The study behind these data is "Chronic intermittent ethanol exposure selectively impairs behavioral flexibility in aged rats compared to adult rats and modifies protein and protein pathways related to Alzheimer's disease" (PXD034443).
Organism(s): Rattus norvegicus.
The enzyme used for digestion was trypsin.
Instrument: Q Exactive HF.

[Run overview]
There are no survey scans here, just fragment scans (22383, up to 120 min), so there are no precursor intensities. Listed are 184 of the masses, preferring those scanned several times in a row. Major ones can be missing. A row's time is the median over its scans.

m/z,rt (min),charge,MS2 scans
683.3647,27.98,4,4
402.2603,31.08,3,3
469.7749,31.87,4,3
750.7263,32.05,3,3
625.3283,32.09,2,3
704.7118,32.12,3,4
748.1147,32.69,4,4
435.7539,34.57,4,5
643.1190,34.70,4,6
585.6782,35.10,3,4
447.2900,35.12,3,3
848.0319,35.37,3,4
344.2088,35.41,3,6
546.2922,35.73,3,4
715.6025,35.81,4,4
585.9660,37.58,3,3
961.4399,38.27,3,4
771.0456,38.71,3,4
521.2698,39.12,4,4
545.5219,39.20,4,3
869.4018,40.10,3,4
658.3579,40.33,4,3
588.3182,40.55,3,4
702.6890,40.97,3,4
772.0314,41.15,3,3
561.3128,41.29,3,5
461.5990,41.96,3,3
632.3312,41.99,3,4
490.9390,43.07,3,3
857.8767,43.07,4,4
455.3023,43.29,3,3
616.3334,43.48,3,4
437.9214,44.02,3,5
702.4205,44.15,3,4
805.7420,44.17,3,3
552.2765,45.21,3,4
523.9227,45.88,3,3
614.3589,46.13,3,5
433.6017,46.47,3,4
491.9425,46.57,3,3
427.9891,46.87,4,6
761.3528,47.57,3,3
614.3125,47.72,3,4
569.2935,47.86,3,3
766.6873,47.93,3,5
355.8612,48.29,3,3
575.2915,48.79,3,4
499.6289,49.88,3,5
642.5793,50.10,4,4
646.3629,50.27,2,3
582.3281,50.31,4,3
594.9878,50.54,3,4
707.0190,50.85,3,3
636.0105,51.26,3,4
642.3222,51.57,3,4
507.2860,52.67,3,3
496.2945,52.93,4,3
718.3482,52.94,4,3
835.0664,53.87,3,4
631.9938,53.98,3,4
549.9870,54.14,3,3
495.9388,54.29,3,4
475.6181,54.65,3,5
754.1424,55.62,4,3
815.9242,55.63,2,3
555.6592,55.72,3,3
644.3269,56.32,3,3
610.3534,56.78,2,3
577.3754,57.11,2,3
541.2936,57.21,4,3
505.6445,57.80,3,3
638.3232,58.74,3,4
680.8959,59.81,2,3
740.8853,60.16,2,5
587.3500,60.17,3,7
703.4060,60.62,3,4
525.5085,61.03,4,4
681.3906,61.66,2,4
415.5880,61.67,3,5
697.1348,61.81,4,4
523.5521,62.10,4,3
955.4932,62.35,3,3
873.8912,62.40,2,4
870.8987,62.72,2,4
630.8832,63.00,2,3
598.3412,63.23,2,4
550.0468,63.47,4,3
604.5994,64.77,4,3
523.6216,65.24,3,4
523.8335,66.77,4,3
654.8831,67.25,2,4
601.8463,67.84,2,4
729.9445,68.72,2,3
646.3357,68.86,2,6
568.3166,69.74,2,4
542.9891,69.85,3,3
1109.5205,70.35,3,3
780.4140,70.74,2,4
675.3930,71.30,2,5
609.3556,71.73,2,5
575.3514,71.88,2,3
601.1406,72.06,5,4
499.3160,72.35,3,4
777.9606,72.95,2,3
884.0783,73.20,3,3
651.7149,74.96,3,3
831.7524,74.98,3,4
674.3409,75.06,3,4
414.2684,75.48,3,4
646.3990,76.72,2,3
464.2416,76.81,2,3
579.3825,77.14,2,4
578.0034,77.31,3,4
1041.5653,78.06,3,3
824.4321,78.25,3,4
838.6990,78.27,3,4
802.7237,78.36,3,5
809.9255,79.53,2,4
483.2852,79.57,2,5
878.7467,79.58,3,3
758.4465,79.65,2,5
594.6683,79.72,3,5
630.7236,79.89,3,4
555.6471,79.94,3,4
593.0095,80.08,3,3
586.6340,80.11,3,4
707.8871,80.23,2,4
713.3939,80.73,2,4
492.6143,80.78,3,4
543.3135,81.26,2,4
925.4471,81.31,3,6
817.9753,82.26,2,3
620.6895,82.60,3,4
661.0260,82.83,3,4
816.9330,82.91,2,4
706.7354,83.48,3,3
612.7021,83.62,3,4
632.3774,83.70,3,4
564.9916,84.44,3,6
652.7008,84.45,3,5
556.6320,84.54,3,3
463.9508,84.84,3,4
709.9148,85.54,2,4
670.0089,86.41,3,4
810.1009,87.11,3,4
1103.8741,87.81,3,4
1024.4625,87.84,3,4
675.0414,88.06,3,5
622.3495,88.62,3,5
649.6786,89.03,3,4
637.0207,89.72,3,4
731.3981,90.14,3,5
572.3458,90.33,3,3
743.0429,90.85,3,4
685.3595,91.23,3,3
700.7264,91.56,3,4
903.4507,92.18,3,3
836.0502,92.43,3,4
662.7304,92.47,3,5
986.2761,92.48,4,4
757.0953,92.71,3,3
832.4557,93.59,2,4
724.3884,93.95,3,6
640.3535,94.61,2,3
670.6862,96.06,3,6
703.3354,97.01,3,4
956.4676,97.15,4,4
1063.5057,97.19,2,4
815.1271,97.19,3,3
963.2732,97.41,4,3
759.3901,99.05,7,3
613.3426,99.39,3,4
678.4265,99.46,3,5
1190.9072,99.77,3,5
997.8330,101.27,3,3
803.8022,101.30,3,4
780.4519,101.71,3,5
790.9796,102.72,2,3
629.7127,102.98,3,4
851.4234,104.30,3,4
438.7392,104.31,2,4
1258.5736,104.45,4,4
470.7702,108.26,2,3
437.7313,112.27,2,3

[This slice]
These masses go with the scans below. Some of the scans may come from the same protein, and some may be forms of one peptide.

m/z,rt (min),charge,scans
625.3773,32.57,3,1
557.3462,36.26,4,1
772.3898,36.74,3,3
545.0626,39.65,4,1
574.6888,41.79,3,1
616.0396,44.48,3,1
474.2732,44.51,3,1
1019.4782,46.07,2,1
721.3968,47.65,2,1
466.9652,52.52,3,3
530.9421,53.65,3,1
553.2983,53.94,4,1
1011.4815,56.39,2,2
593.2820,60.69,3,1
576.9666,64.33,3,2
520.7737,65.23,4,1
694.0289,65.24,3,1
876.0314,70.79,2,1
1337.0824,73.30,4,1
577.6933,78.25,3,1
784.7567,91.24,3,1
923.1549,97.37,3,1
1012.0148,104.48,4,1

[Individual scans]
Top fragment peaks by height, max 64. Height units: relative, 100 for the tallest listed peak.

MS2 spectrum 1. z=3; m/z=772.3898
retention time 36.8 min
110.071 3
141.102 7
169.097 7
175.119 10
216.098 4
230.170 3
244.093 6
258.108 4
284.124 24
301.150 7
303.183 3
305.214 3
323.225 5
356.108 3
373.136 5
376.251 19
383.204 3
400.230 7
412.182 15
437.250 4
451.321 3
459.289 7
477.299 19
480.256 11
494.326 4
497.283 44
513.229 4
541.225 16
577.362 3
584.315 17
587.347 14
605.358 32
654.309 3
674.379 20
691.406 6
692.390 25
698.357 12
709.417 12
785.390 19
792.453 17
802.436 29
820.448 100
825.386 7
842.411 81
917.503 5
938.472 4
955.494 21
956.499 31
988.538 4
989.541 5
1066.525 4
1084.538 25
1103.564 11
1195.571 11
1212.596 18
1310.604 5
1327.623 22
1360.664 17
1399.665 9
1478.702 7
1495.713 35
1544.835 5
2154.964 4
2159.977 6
First choice: (+304.21)-ATQSQPADQELGSNSPPQR
Posterior probability: 99%
From: Dipeptidyl peptidase like 10 (Dpp10, A0ABK0L8T6)
Ion assignments: {"internal PA-CO": 141.102, "internal PA": 169.097, "y1": 175.119, "internal QS": 216.098, "internal DQ": 244.093, "internal QE": 258.108, "internal PAD": 284.124, "whole tag": 305.214, "internal DQE": 373.136, "b1": 376.251, "y3-NH3": 383.204, "y3": 400.230, "internal QPAD": 412.182, "b2-H2O": 459.289, "b2": 477.299, "y4-NH3": 480.256, "y4": 497.283, "internal PADQE": 541.225, "a3": 577.362, "y5": 584.315, "b3-H2O": 587.347, "b3": 605.358, "internal PADQEL": 654.309, "b4-H2O": 674.379, "b4": 692.390, "y6": 698.357, "y7": 785.390, "a5": 792.453, "b5-H2O": 802.436, "b5": 820.448, "y8-NH3": 825.386, "y8": 842.411, "b6": 917.503, "y9-NH3": 938.472, "y9": 955.494, "b7": 988.538, "b7 M+1": 989.541, "y10-H2O": 1066.525, "y10": 1084.538, "b8": 1103.564, "y11-NH3": 1195.571, "y11": 1212.596, "y12-NH3": 1310.604, "y12": 1327.623, "b10": 1360.664, "y14": 1495.713}

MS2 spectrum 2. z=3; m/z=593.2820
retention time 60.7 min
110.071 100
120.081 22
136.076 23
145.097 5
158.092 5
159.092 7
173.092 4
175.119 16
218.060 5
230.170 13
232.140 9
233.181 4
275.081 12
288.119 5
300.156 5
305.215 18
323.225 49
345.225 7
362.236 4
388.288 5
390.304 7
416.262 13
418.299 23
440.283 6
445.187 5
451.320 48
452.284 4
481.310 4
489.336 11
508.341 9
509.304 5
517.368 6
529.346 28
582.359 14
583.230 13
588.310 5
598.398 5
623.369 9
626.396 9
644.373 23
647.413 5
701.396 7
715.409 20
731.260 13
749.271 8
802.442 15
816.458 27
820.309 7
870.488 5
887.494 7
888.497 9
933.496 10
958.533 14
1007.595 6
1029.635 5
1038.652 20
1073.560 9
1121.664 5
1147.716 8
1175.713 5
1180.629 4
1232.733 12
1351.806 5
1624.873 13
First choice: C(+57.02)GGLGC(+57.02)SGAAATADLALGR
Posterior probability: 99%
From: Laminin subunit beta-2 (Lamb2, P15800)
Ion assignments: {"y1-NH3": 158.092, "y1": 175.119, "b2": 218.060, "y2": 232.140, "b3": 275.081, "internal TAD": 288.119, "internal ADL": 300.156, "y3": 345.225, "y4": 416.262, "b5": 445.187, "y5": 529.346, "y6": 644.373, "y7": 715.409, "b8-H2O": 731.260, "b8": 749.271, "y8": 816.458, "b9": 820.309, "y9": 887.494, "y10": 958.533}

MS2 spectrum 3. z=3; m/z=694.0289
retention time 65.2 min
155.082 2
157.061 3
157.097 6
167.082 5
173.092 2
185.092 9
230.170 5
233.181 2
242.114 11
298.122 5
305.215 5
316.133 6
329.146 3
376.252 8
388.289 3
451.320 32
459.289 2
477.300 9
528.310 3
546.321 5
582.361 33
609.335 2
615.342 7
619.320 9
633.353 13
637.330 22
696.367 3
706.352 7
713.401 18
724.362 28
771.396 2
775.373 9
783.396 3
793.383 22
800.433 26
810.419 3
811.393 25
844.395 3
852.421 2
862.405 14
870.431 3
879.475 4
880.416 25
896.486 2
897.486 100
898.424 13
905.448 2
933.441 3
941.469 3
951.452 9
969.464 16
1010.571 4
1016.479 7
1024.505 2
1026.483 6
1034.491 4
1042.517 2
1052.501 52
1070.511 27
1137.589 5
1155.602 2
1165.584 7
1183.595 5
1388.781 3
First choice: (+304.21)-ATC(+57.02)SSSATLPSMMK(+304.21)
Posterior probability: 99%
From: Amino acid transporter (Slc1a4, A6JQ21)
Ion assignments: {"internal AT-H2O": 155.082, "internal PS-CO": 157.097, "internal PS-H2O": 167.082, "internal AT": 173.092, "internal PS": 185.092, "internal PSM-H2O": 298.122, "whole tag": 305.215, "internal PSM": 316.133, "b1": 376.252, "y1": 451.320, "b2-H2O": 459.289, "b2": 477.300, "y2": 582.361, "a3": 609.335, "b3-H2O": 619.320, "b3": 637.330, "a4": 696.367, "b4-H2O": 706.352, "y3": 713.401, "b4": 724.362, "a5": 783.396, "b5-H2O": 793.383, "y4": 800.433, "b5": 811.393, "a6": 870.431, "y5-H2O": 879.475, "b6-H2O": 880.416, "y5": 897.486, "b6": 898.424, "a7": 941.469, "b7-H2O": 951.452, "b7": 969.464, "y6": 1010.571, "a8": 1042.517, "b8-H2O": 1052.501, "b8": 1070.511, "a9": 1155.602, "b9-H2O": 1165.584, "b9": 1183.595}

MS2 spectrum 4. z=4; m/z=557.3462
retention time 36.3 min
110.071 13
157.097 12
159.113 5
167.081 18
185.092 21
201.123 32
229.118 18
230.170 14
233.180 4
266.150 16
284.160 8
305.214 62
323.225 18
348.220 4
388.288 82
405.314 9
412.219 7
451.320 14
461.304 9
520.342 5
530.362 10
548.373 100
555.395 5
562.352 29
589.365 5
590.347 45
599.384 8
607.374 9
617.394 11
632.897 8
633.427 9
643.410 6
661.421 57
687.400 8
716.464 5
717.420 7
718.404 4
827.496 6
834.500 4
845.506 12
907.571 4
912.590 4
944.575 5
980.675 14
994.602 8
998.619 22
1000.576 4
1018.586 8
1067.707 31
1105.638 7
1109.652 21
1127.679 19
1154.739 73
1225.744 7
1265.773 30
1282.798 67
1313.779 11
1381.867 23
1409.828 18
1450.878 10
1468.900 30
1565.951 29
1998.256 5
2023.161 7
First choice: VEK(+304.21)PSVQSSK(+304.21)PK(+304.21)
Posterior probability: 99%
From: Microtubule-associated protein 6 (Map6, Q63560)
Ion assignments: {"internal PS-CO": 157.097, "internal PS-H2O": 167.081, "internal PS": 185.092, "a2": 201.123, "b2": 229.118, "internal PSV-H2O": 266.150, "internal PSV": 284.160, "whole tag": 305.214, "internal PSVQ": 412.219, "y1": 451.320, "internal SK(+304.21)": 520.342, "y2-H2O": 530.362, "y2": 548.373, "internal EK(+304.21)": 562.352, "internal SSK(+304.21)-H2O": 589.365, "internal K(+304.21)PS-H2O": 599.384, "internal SSK(+304.21)": 607.374, "internal K(+304.21)PS": 617.394, "y6-H2O++": 632.897, "a3": 633.427, "b3-H2O": 643.410, "b3": 661.421, "internal K(+304.21)PSV": 716.464, "b5-H2O": 827.496, "b5": 845.506, "b6": 944.575, "y3": 980.675, "y4": 1067.707, "y5": 1154.739, "y6-NH3": 1265.773, "y6": 1282.798, "y7": 1381.867, "y8-H2O": 1450.878, "y8": 1468.900, "y9": 1565.951, "y10": 1998.256}

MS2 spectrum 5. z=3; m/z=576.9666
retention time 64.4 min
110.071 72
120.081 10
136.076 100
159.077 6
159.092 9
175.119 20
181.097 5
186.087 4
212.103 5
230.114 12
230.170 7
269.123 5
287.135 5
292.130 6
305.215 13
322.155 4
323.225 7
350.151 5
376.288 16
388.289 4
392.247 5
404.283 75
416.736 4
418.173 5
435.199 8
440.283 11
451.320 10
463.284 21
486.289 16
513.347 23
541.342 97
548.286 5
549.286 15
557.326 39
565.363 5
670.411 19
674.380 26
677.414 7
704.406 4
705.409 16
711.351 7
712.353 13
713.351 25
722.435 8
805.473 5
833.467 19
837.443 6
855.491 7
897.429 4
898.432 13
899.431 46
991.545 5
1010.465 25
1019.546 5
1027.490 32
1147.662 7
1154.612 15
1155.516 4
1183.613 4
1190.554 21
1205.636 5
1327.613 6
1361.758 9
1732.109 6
First choice: (+304.21)-VHYQWYLMER
Posterior probability: 99%
From: NADH dehydrogenase [ubiquinone] 1 alpha subcomplex subunit 1 (Ndufa1_predicted, A6JMH9)
Ion assignments: {"imm H": 110.071, "imm Y": 136.076, "imm W": 159.092, "y1": 175.119, "y2-NH3": 287.135, "internal YQ": 292.130, "whole tag": 305.215, "internal WY-CO": 322.155, "internal WY": 350.151, "a1": 376.288, "b1": 404.283, "b4++": 416.736, "y3-NH3": 418.173, "y3": 435.199, "a2": 513.347, "b2": 541.342, "y4": 548.286, "b3": 704.406, "y5": 711.351, "y6": 897.429}

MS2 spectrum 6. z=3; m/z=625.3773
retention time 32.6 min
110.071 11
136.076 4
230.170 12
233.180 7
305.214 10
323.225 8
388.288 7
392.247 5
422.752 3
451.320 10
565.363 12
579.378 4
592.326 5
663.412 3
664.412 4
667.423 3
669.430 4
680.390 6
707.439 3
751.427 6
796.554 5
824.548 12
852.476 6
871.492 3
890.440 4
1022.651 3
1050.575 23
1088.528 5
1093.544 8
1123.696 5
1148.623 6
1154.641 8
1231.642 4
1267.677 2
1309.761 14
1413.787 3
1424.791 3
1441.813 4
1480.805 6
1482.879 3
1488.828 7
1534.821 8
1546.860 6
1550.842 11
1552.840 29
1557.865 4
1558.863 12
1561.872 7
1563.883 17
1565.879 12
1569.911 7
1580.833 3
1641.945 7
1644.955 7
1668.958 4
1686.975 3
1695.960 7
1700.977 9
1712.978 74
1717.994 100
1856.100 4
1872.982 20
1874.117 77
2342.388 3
First choice: (+304.21)-SK(+304.21)PTTADNK(+304.21)
Posterior probability: 99%
From: Microtubule-associated protein 6 (Map6, Q63560)
Ion assignments: {"whole tag": 305.214, "b1": 392.247, "y1": 451.320, "y2": 565.363, "y3": 680.390, "y4": 751.427, "a2": 796.554, "b2": 824.548, "y5": 852.476, "b4": 1022.651, "y7": 1050.575, "b5": 1123.696, "b7": 1309.761, "y8": 1482.879, "precursor": 1874.117}

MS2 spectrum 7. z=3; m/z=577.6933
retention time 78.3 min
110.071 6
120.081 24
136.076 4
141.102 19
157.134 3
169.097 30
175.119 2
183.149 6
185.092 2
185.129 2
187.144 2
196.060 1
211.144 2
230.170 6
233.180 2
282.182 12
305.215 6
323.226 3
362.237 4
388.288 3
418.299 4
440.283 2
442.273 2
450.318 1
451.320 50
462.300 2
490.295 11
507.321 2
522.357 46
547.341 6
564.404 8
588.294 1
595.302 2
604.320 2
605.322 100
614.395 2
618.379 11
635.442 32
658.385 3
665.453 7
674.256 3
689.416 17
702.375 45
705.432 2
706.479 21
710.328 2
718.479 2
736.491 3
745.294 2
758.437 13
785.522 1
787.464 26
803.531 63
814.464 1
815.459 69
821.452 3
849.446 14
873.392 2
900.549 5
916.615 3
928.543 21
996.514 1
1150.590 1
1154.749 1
First choice: (+304.21)-GQDPIIPALAK(+304.21)
Posterior probability: 99%
From: Microtubule-associated protein 6 (Map6, Q63560)
Ion assignments: {"internal PA-CO": 141.102, "internal AL-CO": 157.134, "internal PA": 169.097, "internal PI-CO": 183.149, "internal AL": 185.129, "internal PI": 211.144, "internal IPA": 282.182, "whole tag": 305.215, "b1": 362.237, "y1": 451.320, "a2": 462.300, "b2": 490.295, "y2": 522.357, "b3-NH3": 588.294, "b3": 605.322, "y3": 635.442, "b4": 702.375, "y4": 706.479, "a5": 787.464, "y5": 803.531, "b5": 815.459, "a6": 900.549, "y6": 916.615, "b6": 928.543}
Probably co-isolated: (+304.21)-IEAAC(+57.02)FATIK(+304.21), charge 3, m/z 578.00; its peaks: b2 547.341, y2 564.404, b3 618.379, y3 665.453, b4 689.416, y4 736.491, b5 849.446, b6 996.514

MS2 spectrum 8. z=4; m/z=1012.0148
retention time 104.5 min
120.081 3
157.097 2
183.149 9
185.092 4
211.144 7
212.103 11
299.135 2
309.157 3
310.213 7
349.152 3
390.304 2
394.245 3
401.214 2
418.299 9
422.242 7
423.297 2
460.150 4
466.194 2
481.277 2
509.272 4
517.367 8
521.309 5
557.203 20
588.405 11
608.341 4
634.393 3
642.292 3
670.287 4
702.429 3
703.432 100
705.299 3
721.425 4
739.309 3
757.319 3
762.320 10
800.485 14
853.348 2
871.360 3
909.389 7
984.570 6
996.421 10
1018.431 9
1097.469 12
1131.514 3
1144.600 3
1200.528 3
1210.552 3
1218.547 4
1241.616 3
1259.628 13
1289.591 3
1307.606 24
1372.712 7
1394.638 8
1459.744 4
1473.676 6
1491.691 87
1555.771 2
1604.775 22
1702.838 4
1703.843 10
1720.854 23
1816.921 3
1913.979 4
First choice: (+304.21)-IVADPPSC(+57.02)DISNFISPNPIVLPSPLTSFGGSC(+57.02)PER
Posterior probability: 99%
From: Teneurin transmembrane protein 1 (Tenm1, A0ABK0LR19)
Ion assignments: {"imm F": 120.081, "internal PS-CO": 157.097, "internal PI-CO": 183.149, "internal PS": 185.092, "internal PI": 211.144, "internal PN": 212.103, "internal SPN": 299.135, "internal PNP": 309.157, "internal PIV": 310.213, "internal SNF": 349.152, "a1": 390.304, "y3": 401.214, "b1": 418.299, "internal PNPI": 422.242, "internal PIVL": 423.297, "internal PSC(+57.02)D": 460.150, "b2": 517.367, "internal PNPIV": 521.309, "internal PPSC(+57.02)D": 557.203, "b3": 588.405, "internal PNPIVL": 634.393, "internal PPSC(+57.02)DI": 670.287, "b4": 703.432, "y6": 705.299, "y7": 762.320, "b5": 800.485, "y8": 909.389, "b7": 984.570, "y9": 996.421, "y10": 1097.469, "b8": 1144.600, "y11": 1210.552, "b9-H2O": 1241.616, "b9": 1259.628, "y12-H2O": 1289.591, "y12": 1307.606, "b10": 1372.712, "y13": 1394.638, "b11": 1459.744, "y14-H2O": 1473.676, "y14": 1491.691, "b12-H2O": 1555.771, "y15": 1604.775, "b13-H2O": 1702.838, "y16": 1703.843, "b13": 1720.854, "y17": 1816.921, "y18": 1913.979}

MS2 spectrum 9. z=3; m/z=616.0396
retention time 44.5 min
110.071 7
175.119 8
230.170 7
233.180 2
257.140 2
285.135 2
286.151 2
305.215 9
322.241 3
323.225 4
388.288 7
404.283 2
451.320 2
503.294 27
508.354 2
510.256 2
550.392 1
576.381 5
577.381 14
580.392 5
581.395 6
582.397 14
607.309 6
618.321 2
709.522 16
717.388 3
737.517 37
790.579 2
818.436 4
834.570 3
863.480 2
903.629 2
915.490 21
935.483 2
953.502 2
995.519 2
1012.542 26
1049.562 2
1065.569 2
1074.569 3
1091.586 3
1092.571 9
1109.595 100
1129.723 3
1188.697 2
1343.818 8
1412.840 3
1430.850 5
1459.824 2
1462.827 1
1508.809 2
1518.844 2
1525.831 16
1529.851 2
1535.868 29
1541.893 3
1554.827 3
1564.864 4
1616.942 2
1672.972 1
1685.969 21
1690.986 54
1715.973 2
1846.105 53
First choice: (+304.21)-K(+304.21)PPPTVDSLQR
Posterior probability: 99%
From: Teneurin transmembrane protein 1 (Tenm1, A0ABK0LR19)
Ion assignments: {"y1": 175.119, "y2-NH3": 286.151, "whole tag": 305.215, "y4": 503.294, "internal PPTVD": 510.256, "internal PPPTVD": 607.309, "y5": 618.321, "a1": 709.522, "y6": 717.388, "b1": 737.517, "y7": 818.436, "b2": 834.570, "a3": 903.629, "y8": 915.490, "y9-NH3": 995.519, "y9": 1012.542, "y10-H2O": 1091.586, "y10-NH3": 1092.571, "y10": 1109.595, "b5": 1129.723, "b7": 1343.818, "b8-H2O": 1412.840, "b8": 1430.850, "precursor": 1846.105}

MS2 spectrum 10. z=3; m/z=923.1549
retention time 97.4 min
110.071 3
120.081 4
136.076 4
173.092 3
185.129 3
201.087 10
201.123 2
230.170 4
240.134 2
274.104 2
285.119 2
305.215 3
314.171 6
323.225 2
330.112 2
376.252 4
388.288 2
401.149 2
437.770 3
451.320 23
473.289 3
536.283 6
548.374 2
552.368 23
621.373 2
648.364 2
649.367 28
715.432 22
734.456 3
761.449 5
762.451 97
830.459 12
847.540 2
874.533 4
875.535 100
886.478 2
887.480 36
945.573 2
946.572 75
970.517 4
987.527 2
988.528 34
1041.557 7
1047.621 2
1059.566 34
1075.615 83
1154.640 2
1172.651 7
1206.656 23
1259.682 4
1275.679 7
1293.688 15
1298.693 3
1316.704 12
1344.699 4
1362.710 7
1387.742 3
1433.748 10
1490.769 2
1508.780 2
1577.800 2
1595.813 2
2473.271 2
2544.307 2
First choice: (+304.21)-AC(+57.02)LLIAEMSSAGSLATGDYTK(+304.21)
Posterior probability: 99%
From: Uridine 5'-monophosphate synthase (Umps, A0ABK0M2N2)
Ion assignments: {"imm Y": 136.076, "internal AT": 173.092, "internal IA": 185.129, "internal AE": 201.087, "internal SL": 201.123, "internal TGD": 274.104, "whole tag": 305.215, "internal IAE": 314.171, "b1": 376.252, "y1": 451.320, "b2": 536.283, "y2": 552.368, "a3": 621.373, "b3": 649.367, "y3": 715.432, "a4": 734.456, "b4": 762.451, "y4": 830.459, "a5": 847.540, "b5": 875.535, "y5": 887.480, "b6": 946.572, "y6-H2O": 970.517, "y6": 988.528, "y7-H2O": 1041.557, "a7": 1047.621, "y7": 1059.566, "b7": 1075.615, "y8-H2O": 1154.640, "y8": 1172.651, "b8": 1206.656, "y9": 1259.682, "b9-H2O": 1275.679, "b9": 1293.688, "y10-H2O": 1298.693, "y10": 1316.704, "b10-H2O": 1362.710, "y11": 1387.742, "b11-H2O": 1433.748, "b12-H2O": 1490.769, "b12": 1508.780, "b13-H2O": 1577.800, "b13": 1595.813}

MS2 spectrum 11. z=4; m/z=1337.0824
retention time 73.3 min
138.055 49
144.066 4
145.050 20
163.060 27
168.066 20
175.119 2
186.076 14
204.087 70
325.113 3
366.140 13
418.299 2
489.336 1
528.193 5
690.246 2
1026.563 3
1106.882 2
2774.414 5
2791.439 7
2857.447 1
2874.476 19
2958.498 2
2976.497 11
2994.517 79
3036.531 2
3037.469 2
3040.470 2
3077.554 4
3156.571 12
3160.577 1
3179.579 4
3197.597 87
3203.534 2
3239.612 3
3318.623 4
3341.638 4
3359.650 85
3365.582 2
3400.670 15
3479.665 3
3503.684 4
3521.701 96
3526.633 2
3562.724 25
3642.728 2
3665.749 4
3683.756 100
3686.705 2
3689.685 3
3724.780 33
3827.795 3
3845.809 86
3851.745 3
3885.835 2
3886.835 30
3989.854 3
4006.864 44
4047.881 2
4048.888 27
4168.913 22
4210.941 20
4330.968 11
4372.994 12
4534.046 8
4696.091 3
First choice: (+304.21)-LAFAFGDRNC(+57.02)SSITLQNITR plus an N-glycan near 2757 Da; its composition is open
Posterior probability: 90%
From: Dystroglycan 1 (Dag1, F1M8K0)
Ion assignments: {"HexNAc fragment": 138.055, "HexNAc fragment": 144.066, "HexNAc-2H2O": 168.066, "y1": 175.119, "HexNAc-H2O": 186.076, "HexNAc": 204.087, "HexHexNAc": 366.140, "b1": 418.299, "b2": 489.336, "Hex2HexNAc": 528.193, "b7": 1026.563, "Y4+++": 1106.882, "Y1": 2791.439, "Y2": 2994.517, "Y3": 3156.571, "Y4": 3318.623}

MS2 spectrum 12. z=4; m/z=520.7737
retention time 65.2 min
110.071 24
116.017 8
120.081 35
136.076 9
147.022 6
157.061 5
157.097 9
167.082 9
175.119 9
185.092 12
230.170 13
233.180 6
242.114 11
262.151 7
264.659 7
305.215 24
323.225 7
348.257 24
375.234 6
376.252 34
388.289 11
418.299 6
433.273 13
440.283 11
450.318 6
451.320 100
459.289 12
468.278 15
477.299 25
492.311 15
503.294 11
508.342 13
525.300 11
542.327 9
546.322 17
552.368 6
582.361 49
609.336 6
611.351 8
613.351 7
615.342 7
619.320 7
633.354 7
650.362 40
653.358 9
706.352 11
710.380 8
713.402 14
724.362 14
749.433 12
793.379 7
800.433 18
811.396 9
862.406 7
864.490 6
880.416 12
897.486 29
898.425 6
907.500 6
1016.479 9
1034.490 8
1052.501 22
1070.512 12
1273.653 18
Same neutral mass as scan 3, at another charge and at about the same time. The peaks in common include scan 3's b5, b6, b8, y1, y2, y3, y4 and y5.
First choice: (+304.21)-ATC(+57.02)SSSATLPSMMK(+304.21)
Posterior probability: 99%
From: Amino acid transporter (Slc1a4, A6JQ21)
Ion assignments: {"internal PS-CO": 157.097, "internal PS-H2O": 167.082, "internal PS": 185.092, "whole tag": 305.215, "a1": 348.257, "b1": 376.252, "y1": 451.320, "b2-H2O": 459.289, "b2": 477.299, "y2": 582.361, "a3": 609.336, "b3-H2O": 619.320, "b4-H2O": 706.352, "y3": 713.402, "b4": 724.362, "b5-H2O": 793.379, "y4": 800.433, "b5": 811.396, "b6-H2O": 880.416, "y5": 897.486, "b6": 898.425, "b8-H2O": 1052.501, "b8": 1070.512}

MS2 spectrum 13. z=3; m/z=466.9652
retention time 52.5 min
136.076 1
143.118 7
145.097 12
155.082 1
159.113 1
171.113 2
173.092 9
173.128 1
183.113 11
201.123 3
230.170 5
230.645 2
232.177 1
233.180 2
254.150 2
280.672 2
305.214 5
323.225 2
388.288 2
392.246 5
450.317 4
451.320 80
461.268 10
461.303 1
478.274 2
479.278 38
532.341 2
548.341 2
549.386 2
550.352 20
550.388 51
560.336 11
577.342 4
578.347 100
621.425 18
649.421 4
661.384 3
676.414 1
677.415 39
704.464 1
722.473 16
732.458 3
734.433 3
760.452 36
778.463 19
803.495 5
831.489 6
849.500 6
First choice: (+304.21)-SSVVTAVK(+304.21)
Posterior probability: 99%
From: Cullin-associated NEDD8-dissociated protein 1 (Cand1, P97536)
Ion assignments: {"internal AV-CO": 143.118, "internal TA-CO": 145.097, "internal TA-H2O": 155.082, "internal AV": 171.113, "internal TA": 173.092, "internal VT-CO": 173.128, "internal VT-H2O": 183.113, "internal VT": 201.123, "whole tag": 305.214, "b1": 392.246, "y1": 451.320, "b2-H2O": 461.268, "b2": 479.278, "a3": 550.352, "y2": 550.388, "b3-H2O": 560.336, "b3": 578.347, "y3": 621.425, "a4": 649.421, "b4": 677.415, "y4-H2O": 704.464, "y4": 722.473, "b5-H2O": 760.452, "b5": 778.463, "b6-H2O": 831.489, "b6": 849.500}

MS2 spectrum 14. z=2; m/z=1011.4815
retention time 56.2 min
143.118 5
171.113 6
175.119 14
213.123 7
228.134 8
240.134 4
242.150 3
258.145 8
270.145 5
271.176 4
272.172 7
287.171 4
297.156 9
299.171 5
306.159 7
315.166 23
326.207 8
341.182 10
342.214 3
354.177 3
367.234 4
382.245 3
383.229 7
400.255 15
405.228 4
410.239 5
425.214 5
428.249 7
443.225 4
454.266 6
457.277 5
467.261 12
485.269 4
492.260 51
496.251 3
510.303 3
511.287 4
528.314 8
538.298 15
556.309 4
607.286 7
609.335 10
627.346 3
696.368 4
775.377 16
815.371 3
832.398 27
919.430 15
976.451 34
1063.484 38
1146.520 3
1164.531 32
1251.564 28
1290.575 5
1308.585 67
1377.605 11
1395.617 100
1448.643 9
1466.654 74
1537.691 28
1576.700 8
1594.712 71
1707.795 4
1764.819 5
First choice: SGLGLGAASGSTSGSGPADSVMR
Posterior probability: 99%
From: Microtubule-associated protein 6 (Map6, Q63560)
Ion assignments: {"internal GL-CO": 143.118, "internal GL": 171.113, "y1": 175.119, "internal GLG": 228.134, "b3-H2O": 240.134, "internal LGA": 242.150, "b3": 258.145, "a4": 287.171, "b4-H2O": 297.156, "internal GLGA": 299.171, "y2": 306.159, "b4": 315.166, "a5": 400.255, "y3": 405.228, "b5-H2O": 410.239, "b5": 428.249, "a6": 457.277, "b6-H2O": 467.261, "b6": 485.269, "y4": 492.260, "a7": 528.314, "b7-H2O": 538.298, "b7": 556.309, "y5": 607.286, "b8-H2O": 609.335, "b8": 627.346, "b9-H2O": 696.368, "y7": 775.377, "y8-NH3": 815.371, "y8": 832.398, "y9": 919.430, "y10": 976.451, "y11": 1063.484, "y12-H2O": 1146.520, "y12": 1164.531, "y13": 1251.564, "y14-H2O": 1290.575, "y14": 1308.585, "y15-H2O": 1377.605, "y15": 1395.617, "y16-H2O": 1448.643, "y16": 1466.654, "y17": 1537.691, "y18-H2O": 1576.700, "y18": 1594.712, "y19": 1707.795, "y20": 1764.819}

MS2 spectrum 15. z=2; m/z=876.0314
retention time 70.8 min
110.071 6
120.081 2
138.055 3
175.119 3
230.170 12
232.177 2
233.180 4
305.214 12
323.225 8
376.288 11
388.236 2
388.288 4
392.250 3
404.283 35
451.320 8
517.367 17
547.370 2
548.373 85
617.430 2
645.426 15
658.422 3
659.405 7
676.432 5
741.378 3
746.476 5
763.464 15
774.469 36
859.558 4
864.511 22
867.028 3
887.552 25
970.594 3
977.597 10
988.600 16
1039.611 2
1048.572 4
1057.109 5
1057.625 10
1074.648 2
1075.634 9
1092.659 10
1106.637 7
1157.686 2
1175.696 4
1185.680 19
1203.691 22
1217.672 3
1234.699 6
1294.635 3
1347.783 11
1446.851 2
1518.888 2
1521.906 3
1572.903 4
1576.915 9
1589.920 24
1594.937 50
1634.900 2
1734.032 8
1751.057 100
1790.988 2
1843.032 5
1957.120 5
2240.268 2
First choice: (+304.21)-VLQEITSQPK(+304.21)
Posterior probability: 99%
From: Cullin-associated NEDD8-dissociated protein 1 (Cand1, P97536)
Ion assignments: {"whole tag": 305.214, "a1": 376.288, "b1": 404.283, "y1": 451.320, "b2": 517.367, "y2": 548.373, "a3": 617.430, "b3": 645.426, "y3-H2O": 658.422, "y3-NH3": 659.405, "y3": 676.432, "a4": 746.476, "y4": 763.464, "b4": 774.469, "a5": 859.558, "y5": 864.511, "precursor-H2O++": 867.028, "b5": 887.552, "b6-H2O": 970.594, "y6": 977.597, "b6": 988.600, "b7-H2O": 1057.625, "b7": 1075.634, "y7": 1106.637, "a8": 1175.696, "b8-H2O": 1185.680, "b8": 1203.691, "y8-NH3": 1217.672, "y8": 1234.699, "y9": 1347.783, "precursor": 1751.057}

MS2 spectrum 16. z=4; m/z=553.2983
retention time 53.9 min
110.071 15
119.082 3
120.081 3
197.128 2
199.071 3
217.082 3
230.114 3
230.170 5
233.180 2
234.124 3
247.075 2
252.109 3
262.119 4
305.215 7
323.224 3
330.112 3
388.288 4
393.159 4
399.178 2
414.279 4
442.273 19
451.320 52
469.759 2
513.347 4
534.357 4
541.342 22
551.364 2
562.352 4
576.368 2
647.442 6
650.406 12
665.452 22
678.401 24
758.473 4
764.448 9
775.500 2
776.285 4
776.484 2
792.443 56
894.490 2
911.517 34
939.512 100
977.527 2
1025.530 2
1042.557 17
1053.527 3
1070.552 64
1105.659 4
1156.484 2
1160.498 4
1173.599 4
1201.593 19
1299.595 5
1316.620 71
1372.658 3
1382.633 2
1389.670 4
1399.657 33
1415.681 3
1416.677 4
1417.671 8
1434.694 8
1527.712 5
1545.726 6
First choice: (+304.21)-HVHNFMMDTQLTK(+304.21)
Posterior probability: 99%
From: Small conductance calcium-activated potassium channel protein 2 (Kcnn2, P70604) (or a close relative)
Ion assignments: {"imm H": 110.071, "imm F": 120.081, "internal DT-H2O": 199.071, "internal DT": 217.082, "internal TQ": 230.114, "internal NF-CO": 234.124, "internal MD": 247.075, "internal HN": 252.109, "internal NF": 262.119, "whole tag": 305.215, "internal NFM": 393.159, "internal HNF": 399.178, "a1": 414.279, "b1": 442.273, "y1": 451.320, "a2": 513.347, "y2-H2O": 534.357, "b2": 541.342, "y3-H2O": 647.442, "a3": 650.406, "y3": 665.452, "b3": 678.401, "a4": 764.448, "y4-H2O": 775.500, "y4-NH3": 776.484, "b4": 792.443, "a5": 911.517, "b5": 939.512, "a6": 1042.557, "b6-NH3": 1053.527, "b6": 1070.552, "a7": 1173.599, "b7": 1201.593, "b8-NH3": 1299.595, "b8": 1316.620, "a9": 1389.670, "b9-H2O": 1399.657, "b9": 1417.671, "b10-H2O": 1527.712, "b10": 1545.726}

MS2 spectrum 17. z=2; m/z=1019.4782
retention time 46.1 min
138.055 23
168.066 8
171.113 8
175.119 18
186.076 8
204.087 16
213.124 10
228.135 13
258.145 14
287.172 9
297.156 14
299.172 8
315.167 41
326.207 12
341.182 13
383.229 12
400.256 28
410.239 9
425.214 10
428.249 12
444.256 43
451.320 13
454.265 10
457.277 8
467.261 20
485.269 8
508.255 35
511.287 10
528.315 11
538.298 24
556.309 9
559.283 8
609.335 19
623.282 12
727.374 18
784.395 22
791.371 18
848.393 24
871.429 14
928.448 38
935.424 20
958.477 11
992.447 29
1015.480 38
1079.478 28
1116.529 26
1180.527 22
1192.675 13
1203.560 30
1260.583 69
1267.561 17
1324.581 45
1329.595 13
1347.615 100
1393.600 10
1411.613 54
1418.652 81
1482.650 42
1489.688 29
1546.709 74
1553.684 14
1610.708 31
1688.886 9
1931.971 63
Against scan 14, the neutral mass is about 15.99 Da heavier. Recurring here: that scan's b3, b4, b5, b6, b7 and y1. Shifted by that mass: scan 14's y4 to 508.255, y5 to 623.282, y7 to 791.371, y8 to 848.393, y9 to 935.424.
First choice: SGLGLGAASGSTSGSGPADSVM(+15.99)R
Posterior probability: 99%
From: Microtubule-associated protein 6 (Map6, Q63560)
Ion assignments: {"y1": 175.119, "internal GLG": 228.135, "b3": 258.145, "a4": 287.172, "b4-H2O": 297.156, "internal GLGA": 299.172, "b4": 315.167, "a5": 400.256, "b5-H2O": 410.239, "b5": 428.249, "y4-CH4SO": 444.256, "a6": 457.277, "b6-H2O": 467.261, "b6": 485.269, "y4": 508.255, "a7": 528.315, "b7-H2O": 538.298, "b7": 556.309, "y5-CH4SO": 559.283, "b8-H2O": 609.335, "y5": 623.282, "y7-CH4SO": 727.374, "y8-CH4SO": 784.395, "y7": 791.371, "y8": 848.393, "y9-CH4SO": 871.429, "y10-CH4SO": 928.448, "y9": 935.424, "y10": 992.447, "y11-CH4SO": 1015.480, "y11": 1079.478, "y12-CH4SO": 1116.529, "y12": 1180.527, "y13-CH4SO": 1203.560, "y14-CH4SO": 1260.583, "y13": 1267.561, "y14": 1324.581, "y15-CH4SO": 1347.615, "y15-H2O": 1393.600, "y15": 1411.613, "y16-CH4SO": 1418.652, "y16": 1482.650, "y17-CH4SO": 1489.688, "y18-CH4SO": 1546.709, "y17": 1553.684, "y18": 1610.708}

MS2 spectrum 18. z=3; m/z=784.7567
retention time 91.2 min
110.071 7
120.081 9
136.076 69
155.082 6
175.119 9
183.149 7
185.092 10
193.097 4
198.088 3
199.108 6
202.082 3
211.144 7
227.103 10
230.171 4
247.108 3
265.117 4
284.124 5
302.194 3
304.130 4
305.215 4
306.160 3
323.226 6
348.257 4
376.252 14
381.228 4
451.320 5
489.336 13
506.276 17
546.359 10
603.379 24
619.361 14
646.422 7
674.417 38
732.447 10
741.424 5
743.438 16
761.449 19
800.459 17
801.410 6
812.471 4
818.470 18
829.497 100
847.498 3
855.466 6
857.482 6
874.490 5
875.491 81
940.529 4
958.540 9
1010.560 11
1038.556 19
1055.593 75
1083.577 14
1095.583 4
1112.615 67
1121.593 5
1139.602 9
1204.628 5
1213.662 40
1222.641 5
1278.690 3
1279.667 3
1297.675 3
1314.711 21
First choice: (+304.21)-ALGGASGGYTTGPEPLISLMR
Posterior probability: 99%
From: Glycine C-acetyltransferase (Gcat, A0A0G2K2Q2)
Ion assignments: {"imm Y": 136.076, "internal GP": 155.082, "y1": 175.119, "internal PL-CO": 183.149, "internal PE-CO": 199.108, "internal SGG": 202.082, "internal PL": 211.144, "internal PE": 227.103, "internal YT-H2O": 247.108, "internal YT": 265.117, "internal GPE": 284.124, "whole tag": 305.215, "y2": 306.160, "a1": 348.257, "b1": 376.252, "b2": 489.336, "y4": 506.276, "b3": 546.359, "b4": 603.379, "y5": 619.361, "a5": 646.422, "b5": 674.417, "y6": 732.447, "b6-H2O": 743.438, "b6": 761.449, "b7-H2O": 800.459, "y7-NH3": 812.471, "b7": 818.470, "y7": 829.497, "a8": 847.498, "b8-H2O": 857.482, "b8": 875.491, "y8-H2O": 940.529, "y8": 958.540, "a9": 1010.560, "b9": 1038.556, "y9": 1055.593, "y10-NH3": 1095.583, "y10": 1112.615, "b10-H2O": 1121.593, "b10": 1139.602, "y11": 1213.662, "b11-H2O": 1222.641, "b12-H2O": 1279.667, "b12": 1297.675, "y12": 1314.711}

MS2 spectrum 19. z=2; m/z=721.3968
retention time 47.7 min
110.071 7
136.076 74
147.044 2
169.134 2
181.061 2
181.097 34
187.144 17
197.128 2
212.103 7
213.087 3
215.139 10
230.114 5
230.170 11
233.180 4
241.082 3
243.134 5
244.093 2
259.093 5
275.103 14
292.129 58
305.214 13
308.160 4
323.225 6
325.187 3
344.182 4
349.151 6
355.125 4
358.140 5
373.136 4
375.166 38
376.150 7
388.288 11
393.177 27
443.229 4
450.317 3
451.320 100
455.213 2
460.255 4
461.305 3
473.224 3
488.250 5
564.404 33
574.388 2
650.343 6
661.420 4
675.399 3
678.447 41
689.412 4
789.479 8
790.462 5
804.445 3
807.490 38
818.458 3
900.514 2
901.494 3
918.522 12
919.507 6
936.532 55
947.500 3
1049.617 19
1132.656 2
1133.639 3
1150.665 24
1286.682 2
First choice: YQTIEENIK(+304.21)
Posterior probability: 99%
From: Integral membrane protein 2B (Itm2b, Q5XIE8)
Ion assignments: {"imm Y": 136.076, "internal TI-CO": 187.144, "internal TI-H2O": 197.128, "internal QT-H2O": 212.103, "internal TI": 215.139, "internal QT": 230.114, "internal EE-H2O": 241.082, "internal IE": 243.134, "internal EN": 244.093, "internal EE": 259.093, "b2-NH3": 275.103, "b2": 292.129, "whole tag": 305.214, "internal TIE": 344.182, "internal EEN-H2O": 355.125, "internal EEN": 373.136, "b3-H2O": 375.166, "b3-NH3": 376.150, "b3": 393.177, "y1": 451.320, "y5-NH3++": 460.255, "internal TIEE": 473.224, "b4-H2O": 488.250, "y2": 564.404, "y3-NH3": 661.420, "y3": 678.447, "y4-H2O": 789.479, "y4-NH3": 790.462, "y4": 807.490, "y5-H2O": 918.522, "y5-NH3": 919.507, "y5": 936.532, "y6": 1049.617, "y7-H2O": 1132.656, "y7-NH3": 1133.639, "y7": 1150.665}

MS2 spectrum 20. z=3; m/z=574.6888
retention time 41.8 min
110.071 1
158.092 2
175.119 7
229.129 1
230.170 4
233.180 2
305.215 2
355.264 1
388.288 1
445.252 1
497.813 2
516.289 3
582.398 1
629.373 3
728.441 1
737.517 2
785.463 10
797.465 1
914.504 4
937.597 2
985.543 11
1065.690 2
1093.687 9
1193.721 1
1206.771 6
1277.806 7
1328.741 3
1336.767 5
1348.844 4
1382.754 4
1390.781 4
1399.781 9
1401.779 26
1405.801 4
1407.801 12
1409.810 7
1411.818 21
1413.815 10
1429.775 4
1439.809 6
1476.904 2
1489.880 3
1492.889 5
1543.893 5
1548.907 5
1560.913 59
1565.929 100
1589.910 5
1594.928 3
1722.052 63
First choice: (+304.21)-K(+304.21)AEGVLAAQAR
Posterior probability: 99%
From: Laminin subunit beta-2 (Lamb2, P15800)
Ion assignments: {"y1-NH3": 158.092, "y1": 175.119, "y2-NH3": 229.129, "whole tag": 305.215, "y4": 445.252, "b4++": 497.813, "y5": 516.289, "y6": 629.373, "y7": 728.441, "b1": 737.517, "y8": 785.463, "y9": 914.504, "b3": 937.597, "y10": 985.543, "a5": 1065.690, "b5": 1093.687, "b6": 1206.771, "b7": 1277.806, "b8": 1348.844, "b9": 1476.904, "precursor": 1722.052}

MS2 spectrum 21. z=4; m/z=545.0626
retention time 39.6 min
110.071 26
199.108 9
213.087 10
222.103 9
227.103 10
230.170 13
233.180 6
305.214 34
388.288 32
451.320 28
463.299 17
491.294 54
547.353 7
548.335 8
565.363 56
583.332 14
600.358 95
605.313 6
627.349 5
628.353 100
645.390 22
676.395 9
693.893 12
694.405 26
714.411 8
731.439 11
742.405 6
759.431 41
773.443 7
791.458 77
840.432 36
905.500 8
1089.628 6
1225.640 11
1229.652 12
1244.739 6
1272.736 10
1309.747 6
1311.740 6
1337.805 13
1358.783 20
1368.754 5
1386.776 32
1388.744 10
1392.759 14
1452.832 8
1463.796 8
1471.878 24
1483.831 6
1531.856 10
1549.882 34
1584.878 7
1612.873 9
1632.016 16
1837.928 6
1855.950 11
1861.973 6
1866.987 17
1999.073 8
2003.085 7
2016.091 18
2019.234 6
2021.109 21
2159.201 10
First choice: (+304.21)-WHPDK(+304.21)NPENK(+304.21)
Posterior probability: 99%
From: DnaJ homolog subfamily B member 6 (Dnajb6, Q6AYU3)
Ion assignments: {"imm H": 110.071, "internal PE-CO": 199.108, "internal PD": 213.087, "internal PE": 227.103, "whole tag": 305.214, "y1": 451.320, "a1": 463.299, "b1": 491.294, "y2-H2O": 547.353, "y2-NH3": 548.335, "y2": 565.363, "a2": 600.358, "b2": 628.353, "internal PDK(+304.21)": 645.390, "y3-H2O": 676.395, "b6++": 693.893, "y3": 694.405, "internal PDK(+304.21)N": 759.431, "y4-H2O": 773.443, "y4": 791.458, "b4": 840.432, "y5": 905.500, "a5": 1244.739, "b5": 1272.736, "y6": 1337.805, "a6": 1358.783, "b6": 1386.776, "y7": 1452.832, "b7": 1483.831, "y8": 1549.882, "a8": 1584.878, "b8": 1612.873}

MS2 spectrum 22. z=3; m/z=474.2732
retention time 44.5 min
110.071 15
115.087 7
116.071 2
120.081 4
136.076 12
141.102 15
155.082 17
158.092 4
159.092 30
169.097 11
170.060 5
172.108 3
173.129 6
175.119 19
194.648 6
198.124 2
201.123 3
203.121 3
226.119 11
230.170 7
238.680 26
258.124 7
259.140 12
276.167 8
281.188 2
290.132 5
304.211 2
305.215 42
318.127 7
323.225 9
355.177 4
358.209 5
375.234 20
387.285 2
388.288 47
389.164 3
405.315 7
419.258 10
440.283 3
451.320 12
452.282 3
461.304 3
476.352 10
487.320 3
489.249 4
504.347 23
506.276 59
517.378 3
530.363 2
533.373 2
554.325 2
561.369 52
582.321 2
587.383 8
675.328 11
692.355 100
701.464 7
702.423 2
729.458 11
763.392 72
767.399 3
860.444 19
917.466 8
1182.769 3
First choice: (+304.21)-KAGPAWMVTR
Posterior probability: 65%
Could also be: K(+304.21)AGPAWMVTR (30%)
From: Microtubule-associated protein 6 (Map6, Q63560)
Ion assignments, assuming the first: {"internal PA-CO": 141.102, "internal GP": 155.082, "y1-NH3": 158.092, "imm W": 159.092, "internal PA": 169.097, "internal VT-CO": 173.129, "y1": 175.119, "internal VT": 201.123, "internal AGP": 226.119, "internal AW": 258.124, "y2-NH3": 259.140, "y2": 276.167, "b3++": 281.188, "internal WM-CO": 290.132, "whole tag": 305.215, "internal WM": 318.127, "internal PAW": 355.177, "y3-NH3": 358.209, "y3": 375.234, "internal AWM": 389.164, "a1": 405.315, "a2": 476.352, "b2-NH3": 487.320, "y4-NH3": 489.249, "b2": 504.347, "y4": 506.276, "a3": 533.373, "b3": 561.369, "y5-NH3": 675.328, "y5": 692.355, "a5": 701.464, "b5": 729.458, "y6": 763.392, "y7": 860.444, "y8": 917.466}

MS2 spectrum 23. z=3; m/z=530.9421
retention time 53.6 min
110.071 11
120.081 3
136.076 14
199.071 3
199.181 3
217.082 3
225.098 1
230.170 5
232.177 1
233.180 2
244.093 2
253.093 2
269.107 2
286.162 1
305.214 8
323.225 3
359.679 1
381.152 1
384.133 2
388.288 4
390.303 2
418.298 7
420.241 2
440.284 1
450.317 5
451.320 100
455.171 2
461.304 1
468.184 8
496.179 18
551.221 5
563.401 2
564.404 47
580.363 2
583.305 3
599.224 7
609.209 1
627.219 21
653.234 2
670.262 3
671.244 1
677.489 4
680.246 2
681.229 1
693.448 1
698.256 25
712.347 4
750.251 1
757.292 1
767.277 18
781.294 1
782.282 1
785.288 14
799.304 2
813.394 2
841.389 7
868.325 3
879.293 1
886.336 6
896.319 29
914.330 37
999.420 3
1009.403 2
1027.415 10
First choice: DQDHMASELLK(+304.21)
Posterior probability: 98%
From: Microtubule-associated protein 6 (Map6, Q63560)
Ion assignments: {"imm H": 110.071, "internal SE-H2O": 199.071, "internal SE": 217.082, "internal DH-CO": 225.098, "b2": 244.093, "internal DH": 253.093, "internal HM": 269.107, "whole tag": 305.214, "internal QDH": 381.152, "internal DHM": 384.133, "y1": 451.320, "internal DHMA": 455.171, "a4": 468.184, "b4": 496.179, "y2": 564.404, "a5": 599.224, "b5-H2O": 609.209, "b5": 627.219, "a6": 670.262, "y3": 677.489, "b6-H2O": 680.246, "b6-NH3": 681.229, "b6": 698.256, "a7": 757.292, "b7-H2O": 767.277, "b7": 785.288, "a8": 886.336, "b8-H2O": 896.319, "b8": 914.330, "a9": 999.420, "b9-H2O": 1009.403, "b9": 1027.415}

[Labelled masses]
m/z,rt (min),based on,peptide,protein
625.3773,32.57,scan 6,(+304.21)-SK(+304.21)PTTADNK(+304.21),Map6
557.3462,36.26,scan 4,VEK(+304.21)PSVQSSK(+304.21)PK(+304.21),Map6
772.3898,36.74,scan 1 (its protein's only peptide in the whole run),(+304.21)-ATQSQPADQELGSNSPPQR,Dpp10 (rests on one peptide)
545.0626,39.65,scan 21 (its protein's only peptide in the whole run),(+304.21)-WHPDK(+304.21)NPENK(+304.21),Dnajb6 (rests on one peptide)
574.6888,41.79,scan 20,(+304.21)-K(+304.21)AEGVLAAQAR,Lamb2
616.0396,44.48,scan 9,(+304.21)-K(+304.21)PPPTVDSLQR,Tenm1
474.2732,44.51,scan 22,(+304.21)-KAGPAWMVTR (site uncertain),Map6
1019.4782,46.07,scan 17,SGLGLGAASGSTSGSGPADSVM(+15.99)R,Map6
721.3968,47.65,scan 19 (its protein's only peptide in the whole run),YQTIEENIK(+304.21),Itm2b (rests on one peptide)
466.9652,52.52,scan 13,(+304.21)-SSVVTAVK(+304.21),Cand1
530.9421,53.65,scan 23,DQDHMASELLK(+304.21),Map6
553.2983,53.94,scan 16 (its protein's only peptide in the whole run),(+304.21)-HVHNFMMDTQLTK(+304.21),Kcnn2 (or a close relative) (rests on one peptide)
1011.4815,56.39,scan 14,SGLGLGAASGSTSGSGPADSVMR,Map6
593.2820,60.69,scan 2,C(+57.02)GGLGC(+57.02)SGAAATADLALGR,Lamb2
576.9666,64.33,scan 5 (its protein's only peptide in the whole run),(+304.21)-VHYQWYLMER,NADH dehydrogenase [ubiquinone] 1 alpha subcomplex subunit 1 (A6JMH9) (rests on one peptide)
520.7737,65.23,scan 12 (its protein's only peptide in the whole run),(+304.21)-ATC(+57.02)SSSATLPSMMK(+304.21),Slc1a4 (rests on one peptide)
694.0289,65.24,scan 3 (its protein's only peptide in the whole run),(+304.21)-ATC(+57.02)SSSATLPSMMK(+304.21),Slc1a4 (rests on one peptide)
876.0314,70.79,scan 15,(+304.21)-VLQEITSQPK(+304.21),Cand1
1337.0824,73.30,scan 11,(+304.21)-LAFAFGDRNC(+57.02)SSITLQNITR plus an N-glycan near 2757 Da; its composition is open,Dag1
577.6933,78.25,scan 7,(+304.21)-GQDPIIPALAK(+304.21),Map6
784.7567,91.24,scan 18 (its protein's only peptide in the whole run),(+304.21)-ALGGASGGYTTGPEPLISLMR,Gcat (rests on one peptide)
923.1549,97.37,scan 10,(+304.21)-AC(+57.02)LLIAEMSSAGSLATGDYTK(+304.21),Umps
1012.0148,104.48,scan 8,(+304.21)-IVADPPSC(+57.02)DISNFISPNPIVLPSPLTSFGGSC(+57.02)PER,Tenm1

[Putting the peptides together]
- Scans 2 and 20: 2 peptides of Laminin subunit beta-2 (Lamb2, P15800). These scans cover residues 1440-1458 and 1723-1733 of its 1801 residues.
- Scans 4, 6, 7, 14, 17, 22 and 23: 6 peptides of Microtubule-associated protein 6 (Map6, Q63560). These scans cover residues 98-120, 238-247, 520-528, 549-560, 712-722 and 853-863 of its 952 residues.
- Scans 8 and 9: 2 peptides of Teneurin transmembrane protein 1 (Tenm1, A0ABK0LR19). These scans cover residues 208-218 and 968-1002 of its 2761 residues.
- Scans 13 and 15: 2 peptides of Cullin-associated NEDD8-dissociated protein 1 (Cand1, P97536). These scans cover residues 895-904 and 983-990 of its 1230 residues.